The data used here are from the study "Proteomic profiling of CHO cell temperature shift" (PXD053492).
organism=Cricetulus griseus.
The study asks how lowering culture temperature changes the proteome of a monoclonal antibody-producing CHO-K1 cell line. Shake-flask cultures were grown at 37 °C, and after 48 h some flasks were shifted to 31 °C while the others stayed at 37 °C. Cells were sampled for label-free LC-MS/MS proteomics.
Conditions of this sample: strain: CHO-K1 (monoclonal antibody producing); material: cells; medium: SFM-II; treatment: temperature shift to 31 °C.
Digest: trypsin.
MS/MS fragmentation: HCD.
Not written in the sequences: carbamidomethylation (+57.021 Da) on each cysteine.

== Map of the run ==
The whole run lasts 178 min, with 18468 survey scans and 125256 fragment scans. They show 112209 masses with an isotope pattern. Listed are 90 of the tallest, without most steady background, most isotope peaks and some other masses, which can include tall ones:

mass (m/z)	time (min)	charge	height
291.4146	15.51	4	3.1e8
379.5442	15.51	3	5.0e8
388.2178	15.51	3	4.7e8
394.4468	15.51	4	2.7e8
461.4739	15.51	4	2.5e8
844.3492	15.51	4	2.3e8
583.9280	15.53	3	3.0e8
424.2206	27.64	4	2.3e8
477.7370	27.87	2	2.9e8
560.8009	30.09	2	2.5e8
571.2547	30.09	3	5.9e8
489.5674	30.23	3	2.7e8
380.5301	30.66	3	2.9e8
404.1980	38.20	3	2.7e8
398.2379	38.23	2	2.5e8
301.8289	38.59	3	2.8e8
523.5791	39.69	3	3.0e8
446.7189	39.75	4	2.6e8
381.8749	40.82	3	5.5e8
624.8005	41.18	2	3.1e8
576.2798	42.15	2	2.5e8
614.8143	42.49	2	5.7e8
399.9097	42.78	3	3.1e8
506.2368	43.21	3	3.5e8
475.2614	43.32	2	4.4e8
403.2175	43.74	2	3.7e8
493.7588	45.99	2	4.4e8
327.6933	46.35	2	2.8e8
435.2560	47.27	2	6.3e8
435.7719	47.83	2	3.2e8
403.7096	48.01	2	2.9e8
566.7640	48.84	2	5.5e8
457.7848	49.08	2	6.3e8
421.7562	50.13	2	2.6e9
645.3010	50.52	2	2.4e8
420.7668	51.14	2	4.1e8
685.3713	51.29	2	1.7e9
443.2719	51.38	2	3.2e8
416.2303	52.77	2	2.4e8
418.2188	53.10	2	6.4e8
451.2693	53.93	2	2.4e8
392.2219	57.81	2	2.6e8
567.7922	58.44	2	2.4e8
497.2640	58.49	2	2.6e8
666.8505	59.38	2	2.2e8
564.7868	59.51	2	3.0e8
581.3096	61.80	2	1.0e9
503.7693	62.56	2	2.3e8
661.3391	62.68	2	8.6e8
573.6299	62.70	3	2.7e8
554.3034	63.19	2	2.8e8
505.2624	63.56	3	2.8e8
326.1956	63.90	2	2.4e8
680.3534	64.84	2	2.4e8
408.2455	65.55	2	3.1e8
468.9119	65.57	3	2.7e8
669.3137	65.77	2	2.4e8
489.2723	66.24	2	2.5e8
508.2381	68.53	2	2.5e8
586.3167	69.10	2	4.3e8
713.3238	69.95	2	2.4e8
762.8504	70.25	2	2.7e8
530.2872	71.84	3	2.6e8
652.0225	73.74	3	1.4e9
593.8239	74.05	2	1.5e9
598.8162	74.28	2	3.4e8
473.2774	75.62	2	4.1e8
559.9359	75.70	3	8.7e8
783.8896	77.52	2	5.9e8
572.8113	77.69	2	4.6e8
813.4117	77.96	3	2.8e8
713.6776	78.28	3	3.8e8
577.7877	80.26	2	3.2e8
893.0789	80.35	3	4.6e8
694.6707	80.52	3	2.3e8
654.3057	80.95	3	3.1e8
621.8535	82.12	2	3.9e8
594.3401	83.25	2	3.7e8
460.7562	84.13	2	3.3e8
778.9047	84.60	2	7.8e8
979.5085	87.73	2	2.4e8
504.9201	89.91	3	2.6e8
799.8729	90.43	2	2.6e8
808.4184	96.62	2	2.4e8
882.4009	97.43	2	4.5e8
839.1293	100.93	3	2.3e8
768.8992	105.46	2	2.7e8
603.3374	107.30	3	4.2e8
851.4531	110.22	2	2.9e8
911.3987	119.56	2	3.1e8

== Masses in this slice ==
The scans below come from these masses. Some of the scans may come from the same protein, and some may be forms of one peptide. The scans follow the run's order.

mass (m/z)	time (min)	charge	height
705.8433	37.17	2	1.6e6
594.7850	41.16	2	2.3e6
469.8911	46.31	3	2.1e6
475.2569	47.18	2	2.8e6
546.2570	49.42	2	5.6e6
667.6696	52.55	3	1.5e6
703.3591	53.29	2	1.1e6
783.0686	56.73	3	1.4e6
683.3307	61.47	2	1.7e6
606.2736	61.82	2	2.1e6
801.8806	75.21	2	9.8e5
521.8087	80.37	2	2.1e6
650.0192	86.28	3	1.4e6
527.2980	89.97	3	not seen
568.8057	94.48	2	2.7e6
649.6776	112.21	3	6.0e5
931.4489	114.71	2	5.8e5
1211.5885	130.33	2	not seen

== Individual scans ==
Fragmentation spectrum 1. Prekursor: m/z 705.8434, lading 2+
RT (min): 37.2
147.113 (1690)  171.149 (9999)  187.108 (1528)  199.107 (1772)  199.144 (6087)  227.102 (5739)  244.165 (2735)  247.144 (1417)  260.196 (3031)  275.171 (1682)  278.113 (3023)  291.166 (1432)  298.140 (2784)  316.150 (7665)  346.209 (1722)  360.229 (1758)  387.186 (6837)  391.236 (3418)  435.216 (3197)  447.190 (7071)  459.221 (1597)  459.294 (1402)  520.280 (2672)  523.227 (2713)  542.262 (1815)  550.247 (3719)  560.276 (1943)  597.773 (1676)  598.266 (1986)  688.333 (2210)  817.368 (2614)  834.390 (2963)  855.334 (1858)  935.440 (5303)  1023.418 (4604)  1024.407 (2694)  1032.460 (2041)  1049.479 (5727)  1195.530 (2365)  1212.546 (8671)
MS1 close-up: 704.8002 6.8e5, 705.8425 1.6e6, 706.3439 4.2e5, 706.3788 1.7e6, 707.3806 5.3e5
Candidate sequences:
1) VVYNTQGVDGSSGK, probability 0.99
Source protein: small monomeric GTPase (Rab27b, A0A8C2LIB5)
Assigned peaks:
ion	m/z
y1	147.113
y3	291.166
y5	435.216
y6	550.247
y9	834.390
y10	935.440
y11	1049.479
y12	1212.546
b2	199.144
y2-NH3	187.108
y9-NH3	817.368
y11-NH3	1032.460
y12-NH3	1195.530
y12-H2O 2+	597.773
y12-NH3 2+	598.266
b4-NH3	459.221
b6-NH3	688.333
a2	171.149
internal YN	278.113

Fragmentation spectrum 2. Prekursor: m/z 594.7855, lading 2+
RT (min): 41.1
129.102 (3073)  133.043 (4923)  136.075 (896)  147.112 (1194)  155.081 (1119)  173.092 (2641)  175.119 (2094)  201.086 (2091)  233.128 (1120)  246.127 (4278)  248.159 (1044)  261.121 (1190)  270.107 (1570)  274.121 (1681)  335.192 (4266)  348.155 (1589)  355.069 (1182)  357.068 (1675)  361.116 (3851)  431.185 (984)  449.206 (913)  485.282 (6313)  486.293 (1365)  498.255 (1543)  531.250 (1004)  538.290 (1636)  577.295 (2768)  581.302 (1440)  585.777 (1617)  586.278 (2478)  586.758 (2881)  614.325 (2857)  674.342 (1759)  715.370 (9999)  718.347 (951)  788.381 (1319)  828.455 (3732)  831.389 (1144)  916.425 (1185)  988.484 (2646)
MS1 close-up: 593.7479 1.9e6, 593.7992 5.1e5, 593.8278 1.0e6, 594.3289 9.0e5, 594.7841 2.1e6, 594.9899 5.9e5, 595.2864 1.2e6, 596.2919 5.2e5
Candidate sequences:
1) (+42.01)-SAGGREEERR, probability 0.90
Source protein: Afadin (Afdn, A0A8C2M102)
Assigned peaks:
ion	m/z
y1	175.119
y5	718.347
y8	988.484
b2	201.086
a2	173.092
precursor-H2O 2+	585.777
precursor-NH3 2+	586.278

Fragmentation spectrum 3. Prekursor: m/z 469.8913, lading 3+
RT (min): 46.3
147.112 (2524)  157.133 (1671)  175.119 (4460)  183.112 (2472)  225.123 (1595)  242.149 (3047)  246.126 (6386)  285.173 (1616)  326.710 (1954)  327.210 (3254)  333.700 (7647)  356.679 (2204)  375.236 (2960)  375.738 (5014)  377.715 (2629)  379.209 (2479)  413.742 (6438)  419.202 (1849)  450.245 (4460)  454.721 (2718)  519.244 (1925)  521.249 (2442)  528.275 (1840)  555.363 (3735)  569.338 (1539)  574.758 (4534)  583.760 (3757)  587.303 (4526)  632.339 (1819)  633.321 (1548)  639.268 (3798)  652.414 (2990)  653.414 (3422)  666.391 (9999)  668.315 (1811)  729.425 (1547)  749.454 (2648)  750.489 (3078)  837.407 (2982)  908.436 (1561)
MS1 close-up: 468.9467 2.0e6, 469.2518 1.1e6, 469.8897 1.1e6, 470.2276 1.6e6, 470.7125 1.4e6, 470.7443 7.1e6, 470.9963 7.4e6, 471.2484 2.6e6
Candidate sequences:
1) LQEEASYHAFGR, probability 0.99
Source protein: Receptor-interacting serine/threonine-protein kinase 1 (Ripk1, A0A8C2QHS8)
Assigned peaks:
ion	m/z
y1	175.119
y3	379.209
y4	450.245
y5	587.303
y7	837.407
y7 2+	419.202
y8	908.436
y8 2+	454.721
y9 2+	519.244
y10 2+	583.760
b2	242.149
y10-H2O 2+	574.758
b2-NH3	225.123

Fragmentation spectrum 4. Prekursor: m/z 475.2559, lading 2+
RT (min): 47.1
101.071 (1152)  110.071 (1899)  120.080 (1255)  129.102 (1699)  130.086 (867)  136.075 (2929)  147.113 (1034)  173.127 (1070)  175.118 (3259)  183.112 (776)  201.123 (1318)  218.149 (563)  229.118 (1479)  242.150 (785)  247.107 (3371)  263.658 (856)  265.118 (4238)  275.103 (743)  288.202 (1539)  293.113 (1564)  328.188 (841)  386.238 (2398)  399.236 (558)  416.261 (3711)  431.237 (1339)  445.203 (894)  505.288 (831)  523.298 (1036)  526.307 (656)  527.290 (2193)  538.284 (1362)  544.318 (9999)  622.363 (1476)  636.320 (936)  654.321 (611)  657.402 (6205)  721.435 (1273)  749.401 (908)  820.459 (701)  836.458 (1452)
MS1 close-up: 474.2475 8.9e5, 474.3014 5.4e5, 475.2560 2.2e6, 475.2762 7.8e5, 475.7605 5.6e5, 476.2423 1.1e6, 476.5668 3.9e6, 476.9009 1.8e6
Candidate sequences:
1) EYIQQLR, probability 0.99
Source protein: Large ribosomal subunit protein uL22m (Mrpl22, A0A9J7GD42)
Assigned peaks:
ion	m/z
y1	175.118
y2	288.202
y3	416.261
y4	544.318
y5	657.402
y6	820.459
b2	293.113
y3-NH3	399.236
y4-H2O	526.307
y4-NH3	527.290
b2-H2O	275.103
a2	265.118
internal IQ	242.150
Q immonium	101.071
Y immonium	136.075

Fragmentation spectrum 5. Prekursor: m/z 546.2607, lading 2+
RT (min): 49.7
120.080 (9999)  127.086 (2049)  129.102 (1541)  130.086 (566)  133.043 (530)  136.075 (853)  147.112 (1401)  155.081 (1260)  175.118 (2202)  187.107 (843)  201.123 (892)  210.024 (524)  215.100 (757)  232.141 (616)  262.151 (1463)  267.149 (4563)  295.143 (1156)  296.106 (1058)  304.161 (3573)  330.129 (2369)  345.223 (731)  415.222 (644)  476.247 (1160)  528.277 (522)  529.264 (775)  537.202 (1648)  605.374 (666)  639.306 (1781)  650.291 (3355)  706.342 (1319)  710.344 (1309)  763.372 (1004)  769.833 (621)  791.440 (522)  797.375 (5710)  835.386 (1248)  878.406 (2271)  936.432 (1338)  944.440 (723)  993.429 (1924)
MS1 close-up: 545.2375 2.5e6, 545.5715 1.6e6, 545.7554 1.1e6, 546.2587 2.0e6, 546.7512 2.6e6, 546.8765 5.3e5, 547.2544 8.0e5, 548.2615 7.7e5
Candidate sequences:
1) FFSAYGSGQK, probability 0.99
Source protein: Small ribosomal subunit protein mS23 (Mrps23, G3H1E0)
Assigned peaks:
ion	m/z
y1	147.112
y5	476.247
y6	639.306
y7	710.344
y8	797.375
y9	944.440
b2	295.143
y1-H2O	129.102
y1-NH3	130.086
a2	267.149
F immonium	120.080
Y immonium	136.075

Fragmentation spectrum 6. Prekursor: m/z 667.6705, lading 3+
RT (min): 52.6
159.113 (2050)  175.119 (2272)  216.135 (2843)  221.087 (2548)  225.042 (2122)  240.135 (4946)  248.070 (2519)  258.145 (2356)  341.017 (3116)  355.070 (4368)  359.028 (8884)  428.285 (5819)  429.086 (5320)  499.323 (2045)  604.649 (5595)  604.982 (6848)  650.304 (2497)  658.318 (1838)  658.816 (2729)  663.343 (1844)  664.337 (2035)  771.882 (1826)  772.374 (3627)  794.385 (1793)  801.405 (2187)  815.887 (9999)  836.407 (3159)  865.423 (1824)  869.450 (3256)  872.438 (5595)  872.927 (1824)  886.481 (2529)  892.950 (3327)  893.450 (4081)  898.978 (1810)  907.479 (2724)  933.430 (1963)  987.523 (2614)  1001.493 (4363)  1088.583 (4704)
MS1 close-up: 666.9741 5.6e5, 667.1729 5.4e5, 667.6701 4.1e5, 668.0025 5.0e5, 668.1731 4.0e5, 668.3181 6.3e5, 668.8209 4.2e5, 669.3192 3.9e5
Candidate sequences:
1) GSLISTDSGNSLPERNPEK, probability 0.90
Assigned peaks:
ion	m/z
y7	869.450
y12 2+	664.337
y14 2+	772.374
y15 2+	815.887
y16 2+	872.438
b3	258.145
b3-H2O	240.135

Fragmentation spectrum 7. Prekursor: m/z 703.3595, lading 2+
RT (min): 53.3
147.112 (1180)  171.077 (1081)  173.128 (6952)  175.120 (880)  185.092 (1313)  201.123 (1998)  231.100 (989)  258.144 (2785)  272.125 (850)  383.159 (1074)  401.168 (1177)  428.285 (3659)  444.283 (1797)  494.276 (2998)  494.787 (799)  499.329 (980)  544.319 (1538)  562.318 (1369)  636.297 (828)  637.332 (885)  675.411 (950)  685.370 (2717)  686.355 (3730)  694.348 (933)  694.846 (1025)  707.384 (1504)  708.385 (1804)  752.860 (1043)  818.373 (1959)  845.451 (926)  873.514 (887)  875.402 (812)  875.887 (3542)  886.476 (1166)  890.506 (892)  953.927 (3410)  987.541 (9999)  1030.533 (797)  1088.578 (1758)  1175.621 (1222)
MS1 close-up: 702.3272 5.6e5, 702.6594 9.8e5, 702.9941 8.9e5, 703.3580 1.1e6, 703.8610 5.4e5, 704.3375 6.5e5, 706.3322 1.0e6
Candidate sequences:
1) ETSTPSQISNLTK, probability 0.99
Source protein: CAP-Gly domain-containing linker protein 1 isoform X1 (Clip1, A0A9J7GTR7)
Assigned peaks:
ion	m/z
y1	147.112
y5	562.318
y6	675.411
y9	987.541
y9 2+	494.276
y10	1088.578
y11	1175.621
b2	231.100
b4-H2O	401.168
precursor-H2O 2+	694.348
precursor-NH3 2+	694.846

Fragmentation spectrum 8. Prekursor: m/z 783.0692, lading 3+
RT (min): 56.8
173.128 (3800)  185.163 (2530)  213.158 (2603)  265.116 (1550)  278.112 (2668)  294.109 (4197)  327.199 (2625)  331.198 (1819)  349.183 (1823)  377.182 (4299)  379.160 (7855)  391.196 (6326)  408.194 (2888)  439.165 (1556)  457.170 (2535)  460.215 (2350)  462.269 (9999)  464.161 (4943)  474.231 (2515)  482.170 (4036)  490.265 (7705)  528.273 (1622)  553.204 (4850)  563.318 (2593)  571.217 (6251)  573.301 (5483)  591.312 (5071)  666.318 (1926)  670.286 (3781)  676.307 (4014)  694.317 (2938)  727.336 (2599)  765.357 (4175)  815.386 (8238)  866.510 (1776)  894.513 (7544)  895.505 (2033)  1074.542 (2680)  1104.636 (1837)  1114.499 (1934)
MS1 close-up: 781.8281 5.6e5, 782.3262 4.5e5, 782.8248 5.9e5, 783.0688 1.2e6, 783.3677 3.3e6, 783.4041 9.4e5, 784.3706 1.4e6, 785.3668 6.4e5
Candidate sequences:
1) TVNVRPQVPLEGNQPQEDAQK, probability 0.60
Source protein: Small ribosomal subunit protein mS23 (Mrps23, G3H1E0), if the peptide is right
Assigned peaks:
ion	m/z
y7	815.386
y7 2+	408.194
y10	1114.499
y13 2+	727.336
b8	894.513
b10	1104.636
a2	173.128
a8	866.510

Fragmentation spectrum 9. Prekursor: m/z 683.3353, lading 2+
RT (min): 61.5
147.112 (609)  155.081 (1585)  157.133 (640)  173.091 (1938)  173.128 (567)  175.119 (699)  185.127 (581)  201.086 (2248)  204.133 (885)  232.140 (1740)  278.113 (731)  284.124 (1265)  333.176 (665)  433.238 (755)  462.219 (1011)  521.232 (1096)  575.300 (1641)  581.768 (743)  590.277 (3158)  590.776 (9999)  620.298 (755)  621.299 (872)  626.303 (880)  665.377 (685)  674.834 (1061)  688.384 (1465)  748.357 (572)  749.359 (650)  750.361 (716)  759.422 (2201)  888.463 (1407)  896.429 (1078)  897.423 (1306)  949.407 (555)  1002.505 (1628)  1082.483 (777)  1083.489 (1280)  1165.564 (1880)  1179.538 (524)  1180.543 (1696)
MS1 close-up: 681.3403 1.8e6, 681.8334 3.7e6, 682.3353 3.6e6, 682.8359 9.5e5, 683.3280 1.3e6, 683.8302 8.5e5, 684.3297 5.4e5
Candidate sequences:
1) AEYNEALLEEGK, probability 0.90
Source protein: Receptor-interacting serine/threonine-protein kinase 1 (Ripk1, A0A8C2QHS8)
Assigned peaks:
ion	m/z
y1	147.112
y2	204.133
y3	333.176
y4	462.219
y5	575.300
y6	688.384
y7	759.422
y8	888.463
y9	1002.505
y10	1165.564
b2	201.086
a2	173.091

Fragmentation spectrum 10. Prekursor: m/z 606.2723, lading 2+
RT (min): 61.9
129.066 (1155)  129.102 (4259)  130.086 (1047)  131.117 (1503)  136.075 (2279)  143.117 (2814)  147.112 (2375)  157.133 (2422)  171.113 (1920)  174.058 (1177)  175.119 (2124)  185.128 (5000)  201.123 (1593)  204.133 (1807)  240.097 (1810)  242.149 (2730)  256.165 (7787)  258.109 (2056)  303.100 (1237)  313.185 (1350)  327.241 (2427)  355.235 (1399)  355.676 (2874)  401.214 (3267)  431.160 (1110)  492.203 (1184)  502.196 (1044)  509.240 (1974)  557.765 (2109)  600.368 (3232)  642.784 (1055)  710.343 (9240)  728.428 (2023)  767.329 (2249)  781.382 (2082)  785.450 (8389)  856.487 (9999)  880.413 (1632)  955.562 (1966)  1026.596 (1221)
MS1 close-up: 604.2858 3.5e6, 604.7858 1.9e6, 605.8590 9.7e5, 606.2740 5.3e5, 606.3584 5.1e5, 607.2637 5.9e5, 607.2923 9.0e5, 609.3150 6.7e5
Candidate sequences:
1) (+42.01)-MEQAPPDPER, probability 0.99
Source protein: Sorting nexin-4 (Snx4, A0A8C2N5S1)
Assigned peaks:
ion	m/z
y1	175.119
y3	401.214
y6	710.343
y6 2+	355.676
y7	781.382
b1	174.058
b2	303.100
b3	431.160
b4	502.196

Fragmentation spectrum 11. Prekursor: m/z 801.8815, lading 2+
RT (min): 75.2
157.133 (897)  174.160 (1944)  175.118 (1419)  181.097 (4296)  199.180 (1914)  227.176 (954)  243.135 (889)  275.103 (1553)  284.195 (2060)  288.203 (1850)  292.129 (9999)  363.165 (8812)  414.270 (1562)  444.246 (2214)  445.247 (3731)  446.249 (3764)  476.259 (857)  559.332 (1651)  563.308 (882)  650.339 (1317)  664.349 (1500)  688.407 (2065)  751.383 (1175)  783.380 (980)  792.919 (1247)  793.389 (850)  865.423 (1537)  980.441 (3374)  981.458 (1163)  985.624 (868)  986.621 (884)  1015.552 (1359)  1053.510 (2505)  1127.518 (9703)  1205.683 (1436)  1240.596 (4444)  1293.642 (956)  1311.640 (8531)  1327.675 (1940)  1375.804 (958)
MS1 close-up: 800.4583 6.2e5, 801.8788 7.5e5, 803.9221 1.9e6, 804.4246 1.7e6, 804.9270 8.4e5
Candidate sequences:
1) YQAIFDNTSSLTDK, probability 0.99
Source protein: Receptor-interacting serine/threonine-protein kinase 1 (Ripk1, A0A8C2QHS8)
Assigned peaks:
ion	m/z
y5	563.308
y6	650.339
y7	751.383
y8	865.423
y9	980.441
y12	1311.640
b2	292.129
b3	363.165
b4	476.259
b10	1127.518
b11	1240.596
y12-H2O	1293.642
b2-NH3	275.103

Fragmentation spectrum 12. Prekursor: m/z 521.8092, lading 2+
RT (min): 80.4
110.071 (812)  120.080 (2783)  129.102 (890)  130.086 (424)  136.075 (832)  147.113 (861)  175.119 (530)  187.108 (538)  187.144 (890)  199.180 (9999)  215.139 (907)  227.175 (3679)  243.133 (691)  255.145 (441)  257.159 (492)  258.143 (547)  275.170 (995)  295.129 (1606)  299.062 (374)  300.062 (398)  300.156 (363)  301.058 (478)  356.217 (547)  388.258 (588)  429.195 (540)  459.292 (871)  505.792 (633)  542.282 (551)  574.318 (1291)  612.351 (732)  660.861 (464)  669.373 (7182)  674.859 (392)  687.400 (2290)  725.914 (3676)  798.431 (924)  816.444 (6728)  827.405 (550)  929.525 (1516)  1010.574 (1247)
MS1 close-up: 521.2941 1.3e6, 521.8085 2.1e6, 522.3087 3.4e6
Candidate sequences:
1) LLELDALQK, probability 0.99
Source protein: CAP-Gly domain-containing linker protein 1 isoform X1 (Clip1, A0A9J7GTR7)
Assigned peaks:
ion	m/z
y1	147.113
y2	275.170
y3	388.258
y4	459.292
y5	574.318
y6	687.400
y7	816.444
y8	929.525
b2	227.175
b3	356.217
y1-H2O	129.102
y1-NH3	130.086
y2-H2O	257.159
y2-NH3	258.143
y7-H2O	798.431
a2	199.180
internal LE-CO	215.139
internal LE	243.133
internal LDA	300.156
internal ELDA	429.195

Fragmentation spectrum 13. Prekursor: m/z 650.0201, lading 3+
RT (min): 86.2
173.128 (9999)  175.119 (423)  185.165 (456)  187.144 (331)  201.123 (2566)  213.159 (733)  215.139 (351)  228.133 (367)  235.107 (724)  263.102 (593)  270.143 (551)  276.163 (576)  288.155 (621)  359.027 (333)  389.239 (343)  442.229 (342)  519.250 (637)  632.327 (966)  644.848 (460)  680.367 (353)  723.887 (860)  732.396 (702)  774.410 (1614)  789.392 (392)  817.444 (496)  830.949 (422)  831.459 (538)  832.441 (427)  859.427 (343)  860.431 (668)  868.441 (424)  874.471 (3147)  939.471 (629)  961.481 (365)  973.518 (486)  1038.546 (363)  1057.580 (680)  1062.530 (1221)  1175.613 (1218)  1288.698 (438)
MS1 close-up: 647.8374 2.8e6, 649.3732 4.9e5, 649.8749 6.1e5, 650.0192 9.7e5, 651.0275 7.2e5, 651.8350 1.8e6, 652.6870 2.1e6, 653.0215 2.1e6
Candidate sequences:
1) SISLTSALLTEKDAELEK, probability 0.99
Source protein: CAP-Gly domain-containing linker protein 1 isoform X1 (Clip1, A0A9J7GTR7)
Assigned peaks:
ion	m/z
y3	389.239
y7	832.441
y8	961.481
y9	1062.530
y10	1175.613
y11	1288.698
y11 2+	644.848
y13 2+	723.887
y14 2+	774.410
y15 2+	830.949
y16 2+	874.471
b2	201.123
b3	288.155
b13 2+	680.367
b3-H2O	270.143
a2	173.128
internal LT-CO	187.144
internal LT	215.139

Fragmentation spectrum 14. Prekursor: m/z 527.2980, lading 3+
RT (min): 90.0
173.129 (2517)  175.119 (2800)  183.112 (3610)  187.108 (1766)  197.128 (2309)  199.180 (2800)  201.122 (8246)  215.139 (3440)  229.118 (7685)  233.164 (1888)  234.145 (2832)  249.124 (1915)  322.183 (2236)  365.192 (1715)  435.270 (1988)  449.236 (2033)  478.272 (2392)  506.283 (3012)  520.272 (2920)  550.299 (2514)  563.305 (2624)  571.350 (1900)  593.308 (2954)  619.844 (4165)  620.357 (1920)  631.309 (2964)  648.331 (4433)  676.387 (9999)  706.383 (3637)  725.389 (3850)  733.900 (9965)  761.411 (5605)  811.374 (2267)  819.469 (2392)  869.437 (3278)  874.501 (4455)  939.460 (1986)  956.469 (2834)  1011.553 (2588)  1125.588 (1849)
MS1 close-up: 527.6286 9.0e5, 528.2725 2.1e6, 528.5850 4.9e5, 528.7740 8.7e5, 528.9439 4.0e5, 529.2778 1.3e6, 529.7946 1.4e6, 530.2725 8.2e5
Candidate sequences:
1) IDLLNHLIQASQSK, probability 0.99
Source protein: Receptor-interacting serine/threonine-protein kinase 1 (Ripk1, A0A8C2QHS8)
Assigned peaks:
ion	m/z
y2	234.145
y4	449.236
y5	520.272
y6	648.331
y7	761.411
y8	874.501
y9	1011.553
y9 2+	506.283
y10	1125.588
y10 2+	563.305
y11 2+	619.844
y12 2+	676.387
y13 2+	733.900
b2	229.118
b6	706.383
b7	819.469
y6-NH3	631.309
y13-NH3 2+	725.389
a2	201.122
internal LNH	365.192

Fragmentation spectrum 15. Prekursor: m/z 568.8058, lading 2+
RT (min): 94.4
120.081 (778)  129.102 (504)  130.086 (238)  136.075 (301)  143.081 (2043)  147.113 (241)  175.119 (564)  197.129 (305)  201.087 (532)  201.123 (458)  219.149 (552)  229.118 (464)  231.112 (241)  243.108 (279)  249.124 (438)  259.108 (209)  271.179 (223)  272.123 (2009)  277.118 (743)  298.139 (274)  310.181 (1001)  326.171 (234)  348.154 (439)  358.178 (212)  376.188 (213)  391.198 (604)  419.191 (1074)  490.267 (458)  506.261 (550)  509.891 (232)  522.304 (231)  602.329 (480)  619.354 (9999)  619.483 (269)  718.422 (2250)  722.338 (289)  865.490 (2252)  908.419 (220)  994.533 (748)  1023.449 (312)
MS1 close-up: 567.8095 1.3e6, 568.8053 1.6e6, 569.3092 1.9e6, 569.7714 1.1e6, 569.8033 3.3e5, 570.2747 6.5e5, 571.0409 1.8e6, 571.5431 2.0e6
Candidate sequences: unassigned

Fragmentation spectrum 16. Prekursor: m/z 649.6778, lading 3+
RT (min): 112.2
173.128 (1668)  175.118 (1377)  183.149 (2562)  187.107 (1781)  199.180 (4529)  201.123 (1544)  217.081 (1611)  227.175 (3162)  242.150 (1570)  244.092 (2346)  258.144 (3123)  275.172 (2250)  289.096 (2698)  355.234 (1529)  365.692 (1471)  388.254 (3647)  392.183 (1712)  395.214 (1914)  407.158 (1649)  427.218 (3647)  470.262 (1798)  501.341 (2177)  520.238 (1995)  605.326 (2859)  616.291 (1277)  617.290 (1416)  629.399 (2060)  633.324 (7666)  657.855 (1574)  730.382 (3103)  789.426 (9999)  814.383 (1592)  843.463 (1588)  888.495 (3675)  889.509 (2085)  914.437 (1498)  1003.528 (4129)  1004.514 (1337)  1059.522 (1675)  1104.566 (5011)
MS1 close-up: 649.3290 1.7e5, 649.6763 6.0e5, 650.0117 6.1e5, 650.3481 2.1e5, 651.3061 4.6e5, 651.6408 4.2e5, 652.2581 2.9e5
Candidate sequences:
1) LLQDYPITDVCQILQK, probability 0.99
Source protein: TBC1 domain family member 13 (Tbc1d13, G3IJA9)
Assigned peaks:
ion	m/z
y2	275.172
y3	388.254
y4	501.341
y5	629.399
y6	789.426
y6 2+	395.214
y7	888.495
y8	1003.528
y9	1104.566
y11 2+	657.855
b2	227.175
b3	355.234
b4	470.262
b5	633.324
b6	730.382
b7	843.463
b9	1059.522
y2-NH3	258.144
b5-NH3	616.291
a2	199.180
a5	605.326
internal TD	217.081
internal LQ	242.150
internal QD	244.092
internal CQ	289.096
internal QDY	407.158
internal PITD	427.218
internal LQDY	520.238

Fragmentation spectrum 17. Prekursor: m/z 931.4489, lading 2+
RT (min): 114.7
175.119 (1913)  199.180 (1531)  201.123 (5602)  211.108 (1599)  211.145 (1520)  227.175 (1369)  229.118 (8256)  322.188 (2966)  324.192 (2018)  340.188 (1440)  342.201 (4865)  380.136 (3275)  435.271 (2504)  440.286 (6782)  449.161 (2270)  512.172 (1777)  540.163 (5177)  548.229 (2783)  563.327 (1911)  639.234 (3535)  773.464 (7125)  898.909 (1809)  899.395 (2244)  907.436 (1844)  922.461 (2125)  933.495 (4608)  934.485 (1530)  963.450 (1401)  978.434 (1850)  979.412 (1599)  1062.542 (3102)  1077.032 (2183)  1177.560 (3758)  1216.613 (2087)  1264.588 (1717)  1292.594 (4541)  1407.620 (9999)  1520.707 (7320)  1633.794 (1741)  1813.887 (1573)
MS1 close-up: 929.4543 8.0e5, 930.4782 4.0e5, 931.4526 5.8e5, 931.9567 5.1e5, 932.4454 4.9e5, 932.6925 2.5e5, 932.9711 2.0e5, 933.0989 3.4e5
Candidate sequences:
1) EVILDDDECPLQIFR, probability 0.99
Source protein: Afadin (Afdn, A0A8C2M102)
Assigned peaks:
ion	m/z
y1	175.119
y2	322.188
y3	435.271
y4	563.327
y6	773.464
y7	933.495
y8	1062.542
y9	1177.560
y10	1292.594
y11	1407.620
y12	1520.707
y13	1633.794
b2	229.118
b3	342.201
b2-H2O	211.108
b3-H2O	324.192
a2	201.123
precursor-H2O 2+	922.461
internal IL-CO	199.180
internal PL	211.145
internal IL	227.175

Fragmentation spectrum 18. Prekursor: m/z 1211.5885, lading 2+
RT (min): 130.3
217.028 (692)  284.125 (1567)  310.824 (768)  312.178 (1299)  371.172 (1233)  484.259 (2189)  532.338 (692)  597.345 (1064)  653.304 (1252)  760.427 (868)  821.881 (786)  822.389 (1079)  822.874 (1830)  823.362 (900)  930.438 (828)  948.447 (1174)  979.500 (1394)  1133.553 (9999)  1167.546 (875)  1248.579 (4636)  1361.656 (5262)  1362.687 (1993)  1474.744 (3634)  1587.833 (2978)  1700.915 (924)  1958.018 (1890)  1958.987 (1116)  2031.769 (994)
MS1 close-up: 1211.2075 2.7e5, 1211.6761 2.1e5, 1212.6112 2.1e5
Candidate sequences:
1) ATEYPCLLILDPQNEFETLR, probability 0.90
Source protein: TBC1 domain family member 13 (Tbc1d13, G3IJA9)
Assigned peaks:
ion	m/z
y9	1133.553
y10	1248.579
y11	1361.656
y12	1474.744
y13	1587.833
y14	1700.915
y16	1958.018
y16 2+	979.500
b8	948.447
b3-H2O	284.125
b8-H2O	930.438
internal PCL	371.172
internal PCLL	484.259

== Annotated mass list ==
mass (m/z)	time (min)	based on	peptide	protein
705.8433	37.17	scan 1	VVYNTQGVDGSSGK	Rab27b
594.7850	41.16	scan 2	(+42.01)-SAGGREEERR	Afdn
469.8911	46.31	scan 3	LQEEASYHAFGR	Ripk1
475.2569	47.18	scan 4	EYIQQLR	Mrpl22
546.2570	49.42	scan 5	FFSAYGSGQK	Mrps23
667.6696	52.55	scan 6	GSLISTDSGNSLPERNPEK	-
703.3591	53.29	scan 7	ETSTPSQISNLTK	Clip1
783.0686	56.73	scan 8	TVNVRPQVPLEGNQPQEDAQK (uncertain)	Mrps23, if the peptide is right
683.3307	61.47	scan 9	AEYNEALLEEGK	Ripk1
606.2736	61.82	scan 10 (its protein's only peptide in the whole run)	(+42.01)-MEQAPPDPER	Snx4 (rests on one peptide)
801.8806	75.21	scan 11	YQAIFDNTSSLTDK	Ripk1
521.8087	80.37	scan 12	LLELDALQK	Clip1
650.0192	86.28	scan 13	SISLTSALLTEKDAELEK	Clip1
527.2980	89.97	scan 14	IDLLNHLIQASQSK	Ripk1
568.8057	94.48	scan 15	unassigned	-
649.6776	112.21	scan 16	LLQDYPITDVCQILQK	Tbc1d13
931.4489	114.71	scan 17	EVILDDDECPLQIFR	Afdn
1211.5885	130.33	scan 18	ATEYPCLLILDPQNEFETLR	Tbc1d13

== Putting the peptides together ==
- Scans 2 and 17: 2 peptides of Afadin (Afdn, A0A8C2M102). These scans cover residues 2-11 and 317-331 of its 1814 residues.
- Scans 3, 9, 11 and 14: 4 peptides of Receptor-interacting serine/threonine-protein kinase 1 (Ripk1, A0A8C2QHS8). These scans cover residues 54-65, 375-386, 558-571 and 645-658 of its 659 residues.
- Scans 7, 12 and 13: 3 peptides of CAP-Gly domain-containing linker protein 1 isoform X1 (Clip1, A0A9J7GTR7). These scans cover residues 177-189, 772-780 and 1989-2006 of its 2193 residues.
- Scans 16 and 18: 2 peptides of TBC1 domain family member 13 (Tbc1d13, G3IJA9). These scans cover residues 140-159 and 377-392 of its 400 residues.